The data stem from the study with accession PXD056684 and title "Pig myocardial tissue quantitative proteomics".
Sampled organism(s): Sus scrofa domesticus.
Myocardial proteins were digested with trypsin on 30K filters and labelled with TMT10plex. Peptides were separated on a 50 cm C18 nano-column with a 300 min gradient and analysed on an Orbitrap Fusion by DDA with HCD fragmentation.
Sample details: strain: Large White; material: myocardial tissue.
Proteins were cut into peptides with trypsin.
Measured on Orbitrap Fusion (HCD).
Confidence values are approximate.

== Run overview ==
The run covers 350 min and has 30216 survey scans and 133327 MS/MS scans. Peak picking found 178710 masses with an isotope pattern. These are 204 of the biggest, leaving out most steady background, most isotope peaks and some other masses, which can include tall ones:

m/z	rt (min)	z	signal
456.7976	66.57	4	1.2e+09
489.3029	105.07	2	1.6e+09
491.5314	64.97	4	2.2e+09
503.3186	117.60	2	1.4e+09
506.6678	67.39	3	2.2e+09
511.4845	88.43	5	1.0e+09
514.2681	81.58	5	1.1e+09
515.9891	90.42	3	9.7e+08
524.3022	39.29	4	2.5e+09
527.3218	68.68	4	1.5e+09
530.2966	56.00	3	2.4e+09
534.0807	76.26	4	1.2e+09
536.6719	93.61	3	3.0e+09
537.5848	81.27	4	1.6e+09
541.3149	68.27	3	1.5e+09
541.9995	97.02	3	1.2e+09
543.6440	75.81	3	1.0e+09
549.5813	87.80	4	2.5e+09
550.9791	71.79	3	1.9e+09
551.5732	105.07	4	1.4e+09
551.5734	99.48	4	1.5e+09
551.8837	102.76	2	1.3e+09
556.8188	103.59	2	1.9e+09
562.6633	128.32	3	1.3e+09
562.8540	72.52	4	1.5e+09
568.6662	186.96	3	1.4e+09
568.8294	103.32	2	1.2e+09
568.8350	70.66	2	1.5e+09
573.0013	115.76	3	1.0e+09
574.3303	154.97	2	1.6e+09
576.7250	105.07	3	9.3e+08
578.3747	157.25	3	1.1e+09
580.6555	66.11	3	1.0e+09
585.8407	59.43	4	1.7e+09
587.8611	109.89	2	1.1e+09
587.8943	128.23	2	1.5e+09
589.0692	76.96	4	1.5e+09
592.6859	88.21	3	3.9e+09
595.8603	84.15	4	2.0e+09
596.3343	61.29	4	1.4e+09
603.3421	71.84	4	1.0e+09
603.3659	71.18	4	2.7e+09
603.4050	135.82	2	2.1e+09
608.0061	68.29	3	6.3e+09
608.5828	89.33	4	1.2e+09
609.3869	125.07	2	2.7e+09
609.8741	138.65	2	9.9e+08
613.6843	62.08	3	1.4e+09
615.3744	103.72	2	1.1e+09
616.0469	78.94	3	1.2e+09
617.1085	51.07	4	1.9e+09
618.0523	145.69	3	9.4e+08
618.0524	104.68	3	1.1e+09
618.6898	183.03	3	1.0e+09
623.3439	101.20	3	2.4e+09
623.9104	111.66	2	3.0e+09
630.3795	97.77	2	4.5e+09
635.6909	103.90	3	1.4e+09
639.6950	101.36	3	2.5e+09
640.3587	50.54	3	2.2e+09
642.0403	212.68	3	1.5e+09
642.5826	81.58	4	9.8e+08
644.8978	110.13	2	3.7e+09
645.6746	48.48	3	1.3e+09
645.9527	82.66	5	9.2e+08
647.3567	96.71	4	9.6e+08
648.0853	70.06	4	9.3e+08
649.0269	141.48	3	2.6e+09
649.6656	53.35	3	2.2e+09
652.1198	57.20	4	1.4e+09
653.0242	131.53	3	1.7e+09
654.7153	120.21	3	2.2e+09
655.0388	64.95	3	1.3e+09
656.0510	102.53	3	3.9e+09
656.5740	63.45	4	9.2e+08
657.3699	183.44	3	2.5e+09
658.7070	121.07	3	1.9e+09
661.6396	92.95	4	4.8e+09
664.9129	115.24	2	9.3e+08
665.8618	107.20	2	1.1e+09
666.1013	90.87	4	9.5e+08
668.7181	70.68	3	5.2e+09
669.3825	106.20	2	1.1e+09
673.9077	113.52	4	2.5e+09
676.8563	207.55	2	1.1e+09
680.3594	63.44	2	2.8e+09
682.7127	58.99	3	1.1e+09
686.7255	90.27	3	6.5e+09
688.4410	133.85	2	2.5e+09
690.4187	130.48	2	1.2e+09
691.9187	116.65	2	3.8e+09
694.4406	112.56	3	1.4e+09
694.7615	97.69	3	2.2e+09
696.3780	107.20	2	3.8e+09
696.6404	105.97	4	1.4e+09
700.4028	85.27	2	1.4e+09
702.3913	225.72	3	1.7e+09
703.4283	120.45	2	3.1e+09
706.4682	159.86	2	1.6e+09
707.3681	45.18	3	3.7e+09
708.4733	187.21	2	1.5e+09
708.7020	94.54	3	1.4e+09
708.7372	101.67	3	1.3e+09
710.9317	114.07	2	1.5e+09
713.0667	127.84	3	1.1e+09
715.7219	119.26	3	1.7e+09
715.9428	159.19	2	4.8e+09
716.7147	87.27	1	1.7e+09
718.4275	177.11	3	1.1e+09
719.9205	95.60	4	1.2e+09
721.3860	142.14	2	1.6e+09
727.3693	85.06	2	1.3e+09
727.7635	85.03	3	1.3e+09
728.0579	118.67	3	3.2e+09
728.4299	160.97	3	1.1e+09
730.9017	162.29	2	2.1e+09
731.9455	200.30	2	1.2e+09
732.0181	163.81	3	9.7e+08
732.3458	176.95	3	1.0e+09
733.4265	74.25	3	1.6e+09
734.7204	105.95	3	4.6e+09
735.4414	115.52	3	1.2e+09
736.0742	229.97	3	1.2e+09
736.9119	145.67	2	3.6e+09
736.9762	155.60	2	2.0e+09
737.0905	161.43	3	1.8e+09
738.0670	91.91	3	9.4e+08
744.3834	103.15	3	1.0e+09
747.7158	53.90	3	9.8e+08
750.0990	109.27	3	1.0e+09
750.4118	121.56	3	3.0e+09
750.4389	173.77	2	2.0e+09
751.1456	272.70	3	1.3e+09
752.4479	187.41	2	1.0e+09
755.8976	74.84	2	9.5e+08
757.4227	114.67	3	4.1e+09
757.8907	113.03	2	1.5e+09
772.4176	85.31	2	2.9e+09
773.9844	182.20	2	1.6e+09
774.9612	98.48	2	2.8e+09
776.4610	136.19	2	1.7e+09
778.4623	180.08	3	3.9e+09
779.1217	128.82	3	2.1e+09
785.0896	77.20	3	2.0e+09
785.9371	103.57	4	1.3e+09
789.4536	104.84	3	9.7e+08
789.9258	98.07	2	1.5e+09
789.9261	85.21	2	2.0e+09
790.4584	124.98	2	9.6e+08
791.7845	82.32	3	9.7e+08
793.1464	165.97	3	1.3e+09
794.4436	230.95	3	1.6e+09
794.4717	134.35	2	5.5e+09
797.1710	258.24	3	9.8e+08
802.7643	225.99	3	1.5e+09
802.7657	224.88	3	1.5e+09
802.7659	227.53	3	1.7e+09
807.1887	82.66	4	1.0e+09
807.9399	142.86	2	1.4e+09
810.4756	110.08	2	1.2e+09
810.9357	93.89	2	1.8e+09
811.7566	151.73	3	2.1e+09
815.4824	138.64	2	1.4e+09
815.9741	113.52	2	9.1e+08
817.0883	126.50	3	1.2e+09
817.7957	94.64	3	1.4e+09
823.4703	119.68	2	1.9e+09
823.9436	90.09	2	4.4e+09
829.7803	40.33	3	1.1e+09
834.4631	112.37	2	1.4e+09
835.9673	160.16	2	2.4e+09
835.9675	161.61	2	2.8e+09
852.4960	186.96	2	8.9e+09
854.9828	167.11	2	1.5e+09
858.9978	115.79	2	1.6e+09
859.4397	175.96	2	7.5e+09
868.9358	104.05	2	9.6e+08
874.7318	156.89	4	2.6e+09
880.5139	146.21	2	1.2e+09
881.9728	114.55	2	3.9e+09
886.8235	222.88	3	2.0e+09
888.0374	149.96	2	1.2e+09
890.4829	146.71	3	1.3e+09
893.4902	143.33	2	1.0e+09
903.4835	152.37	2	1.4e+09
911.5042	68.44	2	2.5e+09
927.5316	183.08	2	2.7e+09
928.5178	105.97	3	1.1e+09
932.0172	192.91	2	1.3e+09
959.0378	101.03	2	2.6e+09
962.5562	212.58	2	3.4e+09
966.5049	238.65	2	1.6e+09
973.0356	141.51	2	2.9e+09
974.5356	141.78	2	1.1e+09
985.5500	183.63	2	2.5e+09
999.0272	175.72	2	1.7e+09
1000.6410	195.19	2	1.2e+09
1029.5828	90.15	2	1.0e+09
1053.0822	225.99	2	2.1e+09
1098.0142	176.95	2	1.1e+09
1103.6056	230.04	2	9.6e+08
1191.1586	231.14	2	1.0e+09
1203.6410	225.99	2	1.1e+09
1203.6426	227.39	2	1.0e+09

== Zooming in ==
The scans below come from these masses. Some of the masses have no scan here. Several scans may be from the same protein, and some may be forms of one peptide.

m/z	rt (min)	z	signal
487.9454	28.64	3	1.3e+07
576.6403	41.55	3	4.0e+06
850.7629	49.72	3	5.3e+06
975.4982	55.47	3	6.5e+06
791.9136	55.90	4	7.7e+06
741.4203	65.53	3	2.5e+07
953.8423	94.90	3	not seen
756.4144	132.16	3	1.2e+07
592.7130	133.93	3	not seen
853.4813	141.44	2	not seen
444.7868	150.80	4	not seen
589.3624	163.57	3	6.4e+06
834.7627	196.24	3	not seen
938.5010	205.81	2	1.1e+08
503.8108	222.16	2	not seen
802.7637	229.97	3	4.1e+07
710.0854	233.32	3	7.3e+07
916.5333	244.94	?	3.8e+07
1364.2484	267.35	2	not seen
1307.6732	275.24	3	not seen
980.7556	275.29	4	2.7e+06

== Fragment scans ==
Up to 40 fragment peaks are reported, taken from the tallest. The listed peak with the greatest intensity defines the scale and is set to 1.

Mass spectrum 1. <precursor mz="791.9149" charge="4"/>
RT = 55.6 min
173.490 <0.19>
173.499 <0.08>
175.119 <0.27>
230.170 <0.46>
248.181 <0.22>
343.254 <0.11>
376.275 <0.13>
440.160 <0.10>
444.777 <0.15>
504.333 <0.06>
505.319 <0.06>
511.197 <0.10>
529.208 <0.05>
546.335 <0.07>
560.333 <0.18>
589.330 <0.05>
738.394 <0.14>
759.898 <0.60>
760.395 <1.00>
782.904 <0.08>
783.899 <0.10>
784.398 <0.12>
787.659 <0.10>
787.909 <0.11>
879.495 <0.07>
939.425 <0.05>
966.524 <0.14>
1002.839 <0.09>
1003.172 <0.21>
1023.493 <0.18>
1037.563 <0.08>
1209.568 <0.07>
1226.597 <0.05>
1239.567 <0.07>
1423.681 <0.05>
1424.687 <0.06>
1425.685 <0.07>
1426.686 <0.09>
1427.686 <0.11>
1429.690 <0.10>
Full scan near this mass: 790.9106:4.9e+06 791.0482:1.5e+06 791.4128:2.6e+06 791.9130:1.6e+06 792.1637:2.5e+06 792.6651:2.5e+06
Suggested sequence: [+229.1629]-SMVNTK[+229.1629]PEQAEEESEEVREQK[+229.1629] (prob. 60%)
Source protein: Hsp90 co-chaperone Cdc37 (CDC37, A0A8D0TK45), if the peptide is right
Peaks accounted for: y1 = 376.275, y2 = 504.333, y5 2+ = 444.777, y15 2+ = 1023.493, b6 2+ = 560.333, prec-NH3 4+ = 787.659, cleaved tag = 230.170, prec-NH3 4+ M+1 = 787.909

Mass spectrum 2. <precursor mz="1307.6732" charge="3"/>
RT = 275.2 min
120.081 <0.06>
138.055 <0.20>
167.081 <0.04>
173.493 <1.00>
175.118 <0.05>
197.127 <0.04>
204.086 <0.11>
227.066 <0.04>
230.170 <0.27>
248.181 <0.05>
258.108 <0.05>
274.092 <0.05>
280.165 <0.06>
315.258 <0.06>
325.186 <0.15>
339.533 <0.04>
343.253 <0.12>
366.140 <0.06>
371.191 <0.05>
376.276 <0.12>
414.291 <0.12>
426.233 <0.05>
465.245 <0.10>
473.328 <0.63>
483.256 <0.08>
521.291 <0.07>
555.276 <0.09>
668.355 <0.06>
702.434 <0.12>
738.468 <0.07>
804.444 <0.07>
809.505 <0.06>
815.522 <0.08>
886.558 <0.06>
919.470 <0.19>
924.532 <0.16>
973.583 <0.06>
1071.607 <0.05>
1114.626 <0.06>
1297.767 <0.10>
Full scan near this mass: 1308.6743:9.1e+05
Suggested sequence: [+229.1629]-GFSPSVDWDTVDFDSAPSIQELPVQSAITQPK[+229.1629] selected as M+1 (prob. 90%)
Source protein: Sulfite oxidase, mitochondrial (SUOX, A0A8D1Z3D4)
Peaks accounted for: y1 = 376.276, y2 = 473.328, y4 = 702.434, y5 = 815.522, y6 = 886.558, y7 = 973.583, y10 = 1297.767, b3 = 521.291, b6 = 804.444, b7 = 919.470, int PVQ = 325.186, int IQE = 371.191, int PSIQ = 426.233, int PVQSA = 483.256, int PSIQE = 555.276, Imm-F = 120.081, cleaved tag = 230.170

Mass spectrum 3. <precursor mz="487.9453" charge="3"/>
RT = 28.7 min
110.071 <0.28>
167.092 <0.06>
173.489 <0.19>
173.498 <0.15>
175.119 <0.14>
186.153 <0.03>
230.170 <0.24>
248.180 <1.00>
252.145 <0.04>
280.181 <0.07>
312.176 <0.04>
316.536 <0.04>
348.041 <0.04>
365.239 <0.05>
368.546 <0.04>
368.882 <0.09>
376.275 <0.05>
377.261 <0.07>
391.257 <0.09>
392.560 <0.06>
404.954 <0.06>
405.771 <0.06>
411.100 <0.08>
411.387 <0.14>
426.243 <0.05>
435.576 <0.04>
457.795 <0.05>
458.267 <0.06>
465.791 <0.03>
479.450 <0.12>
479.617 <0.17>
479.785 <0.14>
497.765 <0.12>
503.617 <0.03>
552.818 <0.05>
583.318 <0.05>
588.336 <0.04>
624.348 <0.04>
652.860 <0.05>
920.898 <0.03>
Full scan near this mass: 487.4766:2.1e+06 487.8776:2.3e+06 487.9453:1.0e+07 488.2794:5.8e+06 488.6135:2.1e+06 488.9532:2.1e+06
Suggested sequence: not identified

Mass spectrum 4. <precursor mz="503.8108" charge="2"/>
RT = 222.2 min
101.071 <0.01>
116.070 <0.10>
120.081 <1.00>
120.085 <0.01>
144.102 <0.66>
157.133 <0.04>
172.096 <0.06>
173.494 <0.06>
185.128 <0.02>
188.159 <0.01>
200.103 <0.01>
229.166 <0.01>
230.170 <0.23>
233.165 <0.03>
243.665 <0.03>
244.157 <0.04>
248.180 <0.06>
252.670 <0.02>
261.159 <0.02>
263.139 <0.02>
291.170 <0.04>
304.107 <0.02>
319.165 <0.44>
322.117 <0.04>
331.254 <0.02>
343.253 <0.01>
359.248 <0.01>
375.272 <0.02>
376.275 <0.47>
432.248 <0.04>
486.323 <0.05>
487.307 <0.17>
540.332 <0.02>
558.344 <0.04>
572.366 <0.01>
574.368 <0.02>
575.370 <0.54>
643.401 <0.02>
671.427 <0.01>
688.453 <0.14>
Suggested sequence: [+42.0106]-LYLGAAK[+229.1629] (prob. 90%)
Source protein: Acetyl-CoA carboxylase 1 (ACACA, A0A0B8RW56)
Peaks accounted for: y1 = 376.275, y4 = 575.370, y5 = 688.453, b2 = 319.165, b3 = 432.248, y1-NH3 = 359.248, y4-NH3 = 558.344, y5-NH3 = 671.427, a2 = 291.170, int GAA = 200.103, cleaved tag = 230.170

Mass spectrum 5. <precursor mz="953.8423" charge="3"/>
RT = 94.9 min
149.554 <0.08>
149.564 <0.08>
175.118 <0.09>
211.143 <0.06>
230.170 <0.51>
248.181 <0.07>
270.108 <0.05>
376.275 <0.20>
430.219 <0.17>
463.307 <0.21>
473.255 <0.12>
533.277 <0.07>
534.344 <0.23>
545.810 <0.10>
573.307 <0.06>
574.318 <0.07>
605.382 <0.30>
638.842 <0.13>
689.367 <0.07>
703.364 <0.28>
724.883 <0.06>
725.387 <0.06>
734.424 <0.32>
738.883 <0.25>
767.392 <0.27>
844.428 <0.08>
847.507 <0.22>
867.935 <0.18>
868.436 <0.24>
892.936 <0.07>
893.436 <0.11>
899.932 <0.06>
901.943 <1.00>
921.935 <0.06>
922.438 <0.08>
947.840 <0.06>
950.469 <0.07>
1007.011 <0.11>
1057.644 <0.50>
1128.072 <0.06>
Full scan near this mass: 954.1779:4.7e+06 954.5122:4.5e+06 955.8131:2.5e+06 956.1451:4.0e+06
Suggested sequence: [+229.1629]-SSEAK[+229.1629]EGEEAGPGDPLLEAASK[+229.1629] (prob. 99%)
Source protein: Hsp90 co-chaperone Cdc37 (CDC37, A0A8D0TK45)
Peaks accounted for: y1 = 376.275, y2 = 463.307, y3 = 534.344, y4 = 605.382, y5 = 734.424, y6 = 847.507, y8 = 1057.644, b3 = 533.277, b6 2+ = 545.810, b7 2+ = 574.318, b8 2+ = 638.842, b9 2+ = 703.364, b10 2+ = 738.883, b11 2+ = 767.392, b13 2+ = 844.428, b14 2+ = 901.943, b15 2+ = 950.469, b16 2+ = 1007.011, b18 2+ = 1128.072, b14-H2O 2+ = 892.936, b14-NH3 2+ = 893.436, prec-H2O 3+ = 947.840, int PL = 211.143, int PGD = 270.108, cleaved tag = 230.170

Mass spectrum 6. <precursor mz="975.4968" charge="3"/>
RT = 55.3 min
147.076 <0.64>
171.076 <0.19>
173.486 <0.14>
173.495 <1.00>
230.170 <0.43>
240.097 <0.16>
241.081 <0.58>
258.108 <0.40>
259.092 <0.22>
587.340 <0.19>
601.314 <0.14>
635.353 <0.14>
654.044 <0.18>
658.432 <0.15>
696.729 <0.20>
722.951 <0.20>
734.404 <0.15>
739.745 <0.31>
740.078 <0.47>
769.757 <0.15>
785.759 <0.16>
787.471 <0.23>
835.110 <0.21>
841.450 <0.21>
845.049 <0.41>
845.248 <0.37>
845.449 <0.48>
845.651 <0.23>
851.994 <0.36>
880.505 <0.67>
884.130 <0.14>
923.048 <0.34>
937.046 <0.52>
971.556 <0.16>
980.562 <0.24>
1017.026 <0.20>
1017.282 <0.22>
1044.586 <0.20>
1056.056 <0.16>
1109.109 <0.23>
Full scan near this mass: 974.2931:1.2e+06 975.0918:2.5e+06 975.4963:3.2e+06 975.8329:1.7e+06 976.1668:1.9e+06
Suggested sequence: [+229.1629]-K[+229.1629]LEK[+229.1629]EEEEGISQESSEEEQ (prob. 99%)
Source protein: High mobility group protein HMG-I/HMG-Y (HMGA1, D5KJI2)
Peaks accounted for: y1 = 147.076, b5 2+ = 658.432, b6 2+ = 722.951, b7 2+ = 787.471, b8 2+ = 851.994, b9 2+ = 880.505, b10 2+ = 937.046, b11 2+ = 980.562, b12 2+ = 1044.586, b13 2+ = 1109.109, y2-H2O = 258.108, y2-NH3 = 259.092, b11-H2O 2+ = 971.556, cleaved tag = 230.170

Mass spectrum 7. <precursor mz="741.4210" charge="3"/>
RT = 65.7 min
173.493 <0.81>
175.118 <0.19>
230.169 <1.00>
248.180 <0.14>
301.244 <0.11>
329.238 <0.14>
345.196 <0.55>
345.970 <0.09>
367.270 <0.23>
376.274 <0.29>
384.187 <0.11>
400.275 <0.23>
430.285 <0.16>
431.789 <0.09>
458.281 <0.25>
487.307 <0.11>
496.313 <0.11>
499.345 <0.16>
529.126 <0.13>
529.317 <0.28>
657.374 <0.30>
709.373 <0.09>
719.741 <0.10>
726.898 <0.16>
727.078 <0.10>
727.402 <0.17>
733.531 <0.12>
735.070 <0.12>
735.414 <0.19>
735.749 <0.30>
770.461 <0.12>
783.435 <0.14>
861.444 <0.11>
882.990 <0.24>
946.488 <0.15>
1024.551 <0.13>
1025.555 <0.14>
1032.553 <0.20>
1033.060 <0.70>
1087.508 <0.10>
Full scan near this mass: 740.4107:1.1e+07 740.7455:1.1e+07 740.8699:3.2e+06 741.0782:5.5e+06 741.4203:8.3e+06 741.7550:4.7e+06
Suggested sequence: [+229.1629]-DIAQLSGTSEEEK[+229.1629]K[+229.1629] (prob. 99%)
Source protein: Regulator of microtubule dynamics protein 1 (RMDN1, A0A8D1TV70)
Peaks accounted for: y1 = 376.274, y2 = 733.531, y2 2+ = 367.270, y3 2+ = 431.789, y4 2+ = 496.313, y9 2+ = 726.898, y10 2+ = 783.435, y12 2+ = 882.990, b1 = 345.196, b2 = 458.281, b3 = 529.317, b4 = 657.374, b5 = 770.461, y4-H2O 2+ = 487.307, a2 = 430.285, prec-H2O 3+ = 735.414, prec-NH3 3+ = 735.749, cleaved tag = 230.169, y9 2+ M+1 = 727.402

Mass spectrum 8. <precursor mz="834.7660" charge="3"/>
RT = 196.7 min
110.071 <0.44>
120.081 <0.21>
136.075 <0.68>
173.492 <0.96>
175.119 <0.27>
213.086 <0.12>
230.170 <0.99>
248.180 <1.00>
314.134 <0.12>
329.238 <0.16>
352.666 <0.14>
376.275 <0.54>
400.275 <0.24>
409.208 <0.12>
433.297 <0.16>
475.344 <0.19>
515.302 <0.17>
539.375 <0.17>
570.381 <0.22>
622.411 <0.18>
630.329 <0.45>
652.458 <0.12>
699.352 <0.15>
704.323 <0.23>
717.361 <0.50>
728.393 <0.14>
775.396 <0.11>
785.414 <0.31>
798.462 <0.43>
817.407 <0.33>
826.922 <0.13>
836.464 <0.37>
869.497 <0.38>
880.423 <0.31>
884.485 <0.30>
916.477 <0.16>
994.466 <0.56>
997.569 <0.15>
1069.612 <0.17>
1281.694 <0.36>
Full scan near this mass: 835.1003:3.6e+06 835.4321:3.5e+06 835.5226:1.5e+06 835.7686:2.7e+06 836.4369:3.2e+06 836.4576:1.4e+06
Suggested sequence: [+229.1629]-AVDDSYNVQPDTVAPIWNLR (prob. 98%)
Source protein: Sulfite oxidase, mitochondrial (SUOX, A0A8D1Z3D4)
Peaks accounted for: y1 = 175.119, y6 = 798.462, y7 = 869.497, y9 = 1069.612, y11 = 1281.694, b2 = 400.275, b3 = 515.302, b4 = 630.329, b5 = 717.361, b6 = 880.423, b7 = 994.466, b5-H2O = 699.352, int PDT = 314.134, Imm-Y = 136.075, cleaved tag = 230.170

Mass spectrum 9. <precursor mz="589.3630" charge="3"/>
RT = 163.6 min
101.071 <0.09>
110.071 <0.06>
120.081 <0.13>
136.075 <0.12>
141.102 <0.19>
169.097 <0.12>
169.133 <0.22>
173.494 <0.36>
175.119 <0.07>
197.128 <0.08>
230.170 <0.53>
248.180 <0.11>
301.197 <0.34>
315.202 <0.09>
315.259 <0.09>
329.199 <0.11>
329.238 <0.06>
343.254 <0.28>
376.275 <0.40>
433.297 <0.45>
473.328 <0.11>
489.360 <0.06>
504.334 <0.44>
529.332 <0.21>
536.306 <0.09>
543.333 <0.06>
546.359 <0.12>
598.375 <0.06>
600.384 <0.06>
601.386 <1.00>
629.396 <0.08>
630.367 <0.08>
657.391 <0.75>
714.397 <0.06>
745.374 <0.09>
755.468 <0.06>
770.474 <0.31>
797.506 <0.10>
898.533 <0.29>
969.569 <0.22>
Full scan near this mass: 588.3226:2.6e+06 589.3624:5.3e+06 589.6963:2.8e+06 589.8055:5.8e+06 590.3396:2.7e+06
Suggested sequence: [+229.1629]-LWQLQAPVPAGK[+229.1629] (prob. 99%)
Source protein: Sulfite oxidase, mitochondrial (SUOX, A0A8D1Z3D4)
Peaks accounted for: y1 = 376.275, y2 = 433.297, y3 = 504.334, y4 = 601.386, y4 2+ = 301.197, y6 = 797.506, b1 = 343.254, b2 = 529.332, b3 = 657.391, b4 = 770.474, b5 = 898.533, b6 = 969.569, a1 = 315.259, a3 = 629.396, int AP-CO = 141.102, int AP = 169.097, int PV-CO = 169.133, int PV = 197.128, Imm-Q = 101.071, cleaved tag = 230.170

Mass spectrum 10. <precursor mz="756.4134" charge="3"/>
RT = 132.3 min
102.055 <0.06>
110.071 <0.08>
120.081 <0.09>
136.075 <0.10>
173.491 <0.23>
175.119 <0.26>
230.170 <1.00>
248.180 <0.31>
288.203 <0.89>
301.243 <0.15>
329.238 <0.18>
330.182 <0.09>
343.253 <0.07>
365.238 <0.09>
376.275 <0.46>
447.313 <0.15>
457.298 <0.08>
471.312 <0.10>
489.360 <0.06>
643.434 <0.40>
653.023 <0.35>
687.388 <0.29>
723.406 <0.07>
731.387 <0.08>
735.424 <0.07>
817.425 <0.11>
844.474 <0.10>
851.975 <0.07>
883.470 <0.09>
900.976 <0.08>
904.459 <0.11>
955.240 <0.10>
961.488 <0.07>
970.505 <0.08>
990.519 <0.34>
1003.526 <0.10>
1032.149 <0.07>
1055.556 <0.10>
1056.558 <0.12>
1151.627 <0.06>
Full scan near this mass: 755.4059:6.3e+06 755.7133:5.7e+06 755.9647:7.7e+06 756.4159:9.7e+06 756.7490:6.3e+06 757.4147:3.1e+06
Suggested sequence: no reliable match

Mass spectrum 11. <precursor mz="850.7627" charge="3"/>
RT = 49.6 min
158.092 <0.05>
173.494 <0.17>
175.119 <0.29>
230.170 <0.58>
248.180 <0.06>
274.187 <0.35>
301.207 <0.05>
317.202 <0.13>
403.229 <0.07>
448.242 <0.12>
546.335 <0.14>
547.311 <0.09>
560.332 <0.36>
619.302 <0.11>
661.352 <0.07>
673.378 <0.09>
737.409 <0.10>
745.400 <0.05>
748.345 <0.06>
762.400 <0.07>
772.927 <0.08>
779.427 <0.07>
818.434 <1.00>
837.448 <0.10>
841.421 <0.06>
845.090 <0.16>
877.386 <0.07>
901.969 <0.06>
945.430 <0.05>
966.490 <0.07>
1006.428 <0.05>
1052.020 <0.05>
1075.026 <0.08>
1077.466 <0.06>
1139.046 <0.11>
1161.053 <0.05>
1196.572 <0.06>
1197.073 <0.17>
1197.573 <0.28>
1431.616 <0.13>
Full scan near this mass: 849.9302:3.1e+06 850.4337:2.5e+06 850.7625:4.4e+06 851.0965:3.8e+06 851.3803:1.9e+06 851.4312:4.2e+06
Suggested sequence: [+229.1629]-SMVNTK[+229.1629]PEQAEEESEEVR (prob. 99%)
Source protein: Hsp90 co-chaperone Cdc37 (CDC37, A0A8D0TK45)
Peaks accounted for: y1 = 175.119, y2 = 274.187, y3 = 403.229, y5 = 619.302, y6 = 748.345, y7 = 877.386, y8 = 1006.428, y9 = 1077.466, y12 = 1431.616, y16 2+ = 1052.020, b1 = 317.202, b2 = 448.242, b3 = 547.311, b4 = 661.352, b5 = 762.400, b6 2+ = 560.332, b8 2+ = 673.378, b9 2+ = 737.409, b10 2+ = 772.927, b11 2+ = 837.448, b12 2+ = 901.969, b13 2+ = 966.490, b16 2+ = 1139.046, y1-NH3 = 158.092, prec-NH3 3+ = 845.090, cleaved tag = 230.170

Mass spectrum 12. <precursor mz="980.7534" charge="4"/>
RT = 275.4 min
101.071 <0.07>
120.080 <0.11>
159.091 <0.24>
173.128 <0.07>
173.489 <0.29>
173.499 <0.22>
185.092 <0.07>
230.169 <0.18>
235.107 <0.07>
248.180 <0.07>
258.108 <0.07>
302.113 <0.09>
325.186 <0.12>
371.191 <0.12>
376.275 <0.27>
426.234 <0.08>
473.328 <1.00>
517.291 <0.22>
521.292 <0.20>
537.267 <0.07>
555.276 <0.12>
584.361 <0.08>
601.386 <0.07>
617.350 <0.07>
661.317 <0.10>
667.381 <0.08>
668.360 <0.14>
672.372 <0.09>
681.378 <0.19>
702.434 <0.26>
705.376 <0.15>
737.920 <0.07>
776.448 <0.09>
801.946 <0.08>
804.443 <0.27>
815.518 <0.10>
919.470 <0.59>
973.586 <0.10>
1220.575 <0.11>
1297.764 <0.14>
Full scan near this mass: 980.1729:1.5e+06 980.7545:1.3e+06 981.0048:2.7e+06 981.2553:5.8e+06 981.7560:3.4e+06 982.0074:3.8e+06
Suggested sequence: [+229.1629]-GFSPSVDWDTVDFDSAPSIQELPVQSAITQPK[+229.1629] (prob. 90%)
Source protein: Sulfite oxidase, mitochondrial (SUOX, A0A8D1Z3D4)
Peaks accounted for: y1 = 376.275, y2 = 473.328, y3 = 601.386, y4 = 702.434, y5 = 815.518, y7 = 973.586, y10 = 1297.764, b3 = 521.292, b5 = 705.376, b6 = 804.443, b7 = 919.470, b9 = 1220.575, y3-NH3 = 584.361, a6 = 776.448, int SP = 185.092, int FS = 235.107, int QE = 258.108, int DW = 302.113, int PVQ = 325.186, int IQE = 371.191, int PSIQ = 426.234, int PSIQE = 555.276, int PSIQEL = 668.360, Imm-Q = 101.071, Imm-F = 120.080, Imm-W = 159.091, cleaved tag = 230.169

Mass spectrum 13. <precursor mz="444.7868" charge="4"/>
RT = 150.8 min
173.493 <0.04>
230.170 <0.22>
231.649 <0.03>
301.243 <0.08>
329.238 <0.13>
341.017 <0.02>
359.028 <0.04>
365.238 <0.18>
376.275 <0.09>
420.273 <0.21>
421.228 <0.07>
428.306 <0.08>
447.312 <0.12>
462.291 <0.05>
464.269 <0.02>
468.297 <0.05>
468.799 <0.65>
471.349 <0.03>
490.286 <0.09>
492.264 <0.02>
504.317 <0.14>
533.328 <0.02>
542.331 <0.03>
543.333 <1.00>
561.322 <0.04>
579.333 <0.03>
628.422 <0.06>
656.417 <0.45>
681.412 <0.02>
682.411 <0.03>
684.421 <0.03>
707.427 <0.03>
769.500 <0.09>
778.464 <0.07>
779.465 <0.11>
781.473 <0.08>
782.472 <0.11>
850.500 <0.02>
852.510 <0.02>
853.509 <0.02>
Suggested sequence: no confident match

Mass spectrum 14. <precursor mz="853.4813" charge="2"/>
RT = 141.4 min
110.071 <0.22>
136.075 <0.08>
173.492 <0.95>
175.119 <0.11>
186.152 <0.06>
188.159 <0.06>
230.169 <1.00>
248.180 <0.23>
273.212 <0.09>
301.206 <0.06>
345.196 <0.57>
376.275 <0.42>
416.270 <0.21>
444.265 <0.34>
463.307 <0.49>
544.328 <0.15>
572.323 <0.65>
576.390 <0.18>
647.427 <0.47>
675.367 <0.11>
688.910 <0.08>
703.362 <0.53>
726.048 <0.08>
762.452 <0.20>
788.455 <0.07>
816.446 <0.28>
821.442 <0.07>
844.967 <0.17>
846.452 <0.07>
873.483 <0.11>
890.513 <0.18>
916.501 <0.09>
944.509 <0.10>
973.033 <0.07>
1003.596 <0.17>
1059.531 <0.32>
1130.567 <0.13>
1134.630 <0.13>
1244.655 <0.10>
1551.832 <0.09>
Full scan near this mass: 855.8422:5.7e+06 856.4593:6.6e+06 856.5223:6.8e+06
Suggested sequence: [+229.1629]-DVQMLQDAISK[+229.1629] (prob. 99%)
Source protein: Hsp90 co-chaperone Cdc37 (CDC37, A0A8D0TK45)
Peaks accounted for: y1 = 376.275, y2 = 463.307, y3 = 576.390, y4 = 647.427, y5 = 762.452, y6 = 890.513, y7 = 1003.596, y8 = 1134.630, b1 = 345.196, b2 = 444.265, b3 = 572.323, b4 = 703.362, b5 = 816.446, b6 = 944.509, b7 = 1059.531, b8 = 1130.567, y6-NH3 = 873.483, a2 = 416.270, a3 = 544.328, a4 = 675.367, a5 = 788.455, prec-NH3 2+ = 844.967, cleaved tag = 230.169

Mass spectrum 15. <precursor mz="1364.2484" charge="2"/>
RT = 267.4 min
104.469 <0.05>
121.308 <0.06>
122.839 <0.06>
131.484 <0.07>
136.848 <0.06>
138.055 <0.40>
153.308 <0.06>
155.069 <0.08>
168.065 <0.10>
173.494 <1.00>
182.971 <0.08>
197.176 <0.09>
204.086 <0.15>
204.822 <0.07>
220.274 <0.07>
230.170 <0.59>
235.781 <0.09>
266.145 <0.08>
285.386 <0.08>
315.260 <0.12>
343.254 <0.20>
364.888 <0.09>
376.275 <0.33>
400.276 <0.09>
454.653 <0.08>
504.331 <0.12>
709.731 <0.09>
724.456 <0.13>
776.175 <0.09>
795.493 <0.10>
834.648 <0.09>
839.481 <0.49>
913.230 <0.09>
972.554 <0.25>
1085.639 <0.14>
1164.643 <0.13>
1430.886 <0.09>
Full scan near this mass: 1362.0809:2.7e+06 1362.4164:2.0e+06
Suggested sequence: [+229.1629]-LGPGGLDPVEVYESLPEELQK[+229.1629] (prob. 90%)
Source protein: Hsp90 co-chaperone Cdc37 (CDC37, A0A8D0TK45)
Peaks accounted for: y1 = 376.275, y2 = 504.331, y6 = 972.554, y7 = 1085.639, b1 = 343.254, b2 = 400.276, b6 = 724.456, b7 = 839.481, b10 = 1164.643, a1 = 315.260, cleaved tag = 230.170

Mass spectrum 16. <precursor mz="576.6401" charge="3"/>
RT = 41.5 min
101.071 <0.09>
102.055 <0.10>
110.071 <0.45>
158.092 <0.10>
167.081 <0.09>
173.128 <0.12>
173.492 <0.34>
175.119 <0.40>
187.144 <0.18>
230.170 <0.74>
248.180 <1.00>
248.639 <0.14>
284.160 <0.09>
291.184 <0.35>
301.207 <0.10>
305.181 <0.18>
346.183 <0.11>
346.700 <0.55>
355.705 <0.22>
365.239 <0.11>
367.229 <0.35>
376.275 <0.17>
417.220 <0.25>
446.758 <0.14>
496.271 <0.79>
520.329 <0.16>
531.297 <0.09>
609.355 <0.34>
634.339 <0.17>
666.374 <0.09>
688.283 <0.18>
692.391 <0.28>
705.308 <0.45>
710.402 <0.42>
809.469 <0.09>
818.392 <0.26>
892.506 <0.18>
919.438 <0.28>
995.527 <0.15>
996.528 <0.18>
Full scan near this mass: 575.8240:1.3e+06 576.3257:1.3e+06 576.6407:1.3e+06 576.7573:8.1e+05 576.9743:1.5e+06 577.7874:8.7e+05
Suggested sequence: [+229.1629]-HEITVTLQC[+57.0215]AGNR (prob. 99%)
Source protein: Sulfite oxidase, mitochondrial (SUOX, A0A8D1Z3D4)
Peaks accounted for: y1 = 175.119, y3 = 346.183, y4 = 417.220, y6 = 705.308, y7 = 818.392, y8 = 919.438, b1 = 367.229, b2 = 496.271, b2 2+ = 248.639, b3 = 609.355, b3 2+ = 305.181, b4 = 710.402, b4 2+ = 355.705, b5 = 809.469, y1-NH3 = 158.092, y6-NH3 = 688.283, b4-H2O = 692.391, b4-H2O 2+ = 346.700, b6-H2O = 892.506, b6-H2O 2+ = 446.758, Imm-Q = 101.071, Imm-E = 102.055, Imm-H = 110.071, cleaved tag = 230.170

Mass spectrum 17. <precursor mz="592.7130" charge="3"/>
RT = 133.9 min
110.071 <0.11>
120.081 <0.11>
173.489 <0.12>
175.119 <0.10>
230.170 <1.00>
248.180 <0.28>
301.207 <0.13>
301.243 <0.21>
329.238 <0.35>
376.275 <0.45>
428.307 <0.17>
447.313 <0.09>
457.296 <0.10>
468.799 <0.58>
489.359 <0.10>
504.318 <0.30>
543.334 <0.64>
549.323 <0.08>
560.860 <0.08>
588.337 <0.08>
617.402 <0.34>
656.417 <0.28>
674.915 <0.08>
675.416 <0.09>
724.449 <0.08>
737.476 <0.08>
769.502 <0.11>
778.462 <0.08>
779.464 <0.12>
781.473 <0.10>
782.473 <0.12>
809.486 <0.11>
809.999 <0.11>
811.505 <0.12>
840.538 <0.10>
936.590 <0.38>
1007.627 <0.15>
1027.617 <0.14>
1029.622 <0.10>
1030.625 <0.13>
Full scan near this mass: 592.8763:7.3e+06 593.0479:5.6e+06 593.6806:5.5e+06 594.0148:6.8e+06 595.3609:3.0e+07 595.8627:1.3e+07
Suggested sequence: none found

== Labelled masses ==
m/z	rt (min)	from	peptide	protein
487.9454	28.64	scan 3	unknown	-
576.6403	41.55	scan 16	[+229.1629]-HEITVTLQC[+57.0215]AGNR	SUOX
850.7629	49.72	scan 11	[+229.1629]-SMVNTK[+229.1629]PEQAEEESEEVR	CDC37
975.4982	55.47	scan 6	[+229.1629]-K[+229.1629]LEK[+229.1629]EEEEGISQESSEEEQ	HMGA1
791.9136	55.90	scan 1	[+229.1629]-SMVNTK[+229.1629]PEQAEEESEEVREQK[+229.1629] (uncertain)	CDC37, if the peptide is right
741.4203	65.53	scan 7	[+229.1629]-DIAQLSGTSEEEK[+229.1629]K[+229.1629]	RMDN1
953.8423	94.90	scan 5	[+229.1629]-SSEAK[+229.1629]EGEEAGPGDPLLEAASK[+229.1629]	CDC37
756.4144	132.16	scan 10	unknown	-
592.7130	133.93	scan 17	unknown	-
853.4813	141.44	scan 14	[+229.1629]-DVQMLQDAISK[+229.1629]	CDC37
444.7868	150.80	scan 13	unknown	-
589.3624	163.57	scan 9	[+229.1629]-LWQLQAPVPAGK[+229.1629]	SUOX
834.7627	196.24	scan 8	[+229.1629]-AVDDSYNVQPDTVAPIWNLR	SUOX
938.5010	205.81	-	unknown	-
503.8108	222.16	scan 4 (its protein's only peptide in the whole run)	[+42.0106]-LYLGAAK[+229.1629]	ACACA (rests on one peptide)
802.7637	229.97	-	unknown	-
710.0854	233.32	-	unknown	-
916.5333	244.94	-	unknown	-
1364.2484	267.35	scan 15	[+229.1629]-LGPGGLDPVEVYESLPEELQK[+229.1629]	CDC37
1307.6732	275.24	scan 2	[+229.1629]-GFSPSVDWDTVDFDSAPSIQELPVQSAITQPK[+229.1629] selected as M+1	SUOX
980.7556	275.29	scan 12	[+229.1629]-GFSPSVDWDTVDFDSAPSIQELPVQSAITQPK[+229.1629]	SUOX

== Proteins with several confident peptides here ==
- Scans 2, 8, 9, 12 and 16: 4 peptides of Sulfite oxidase, mitochondrial (SUOX, A0A8D1Z3D4). These scans cover residues 256-268, 402-433, 490-501 and 510-529 of its 545 residues.
- Scans 5, 11, 14 and 15: 4 peptides of Hsp90 co-chaperone Cdc37 (CDC37, A0A8D0TK45). These scans cover residues 129-146, 289-309, 315-325 and 350-371 of its 380 residues. Scan 1 may belong here too.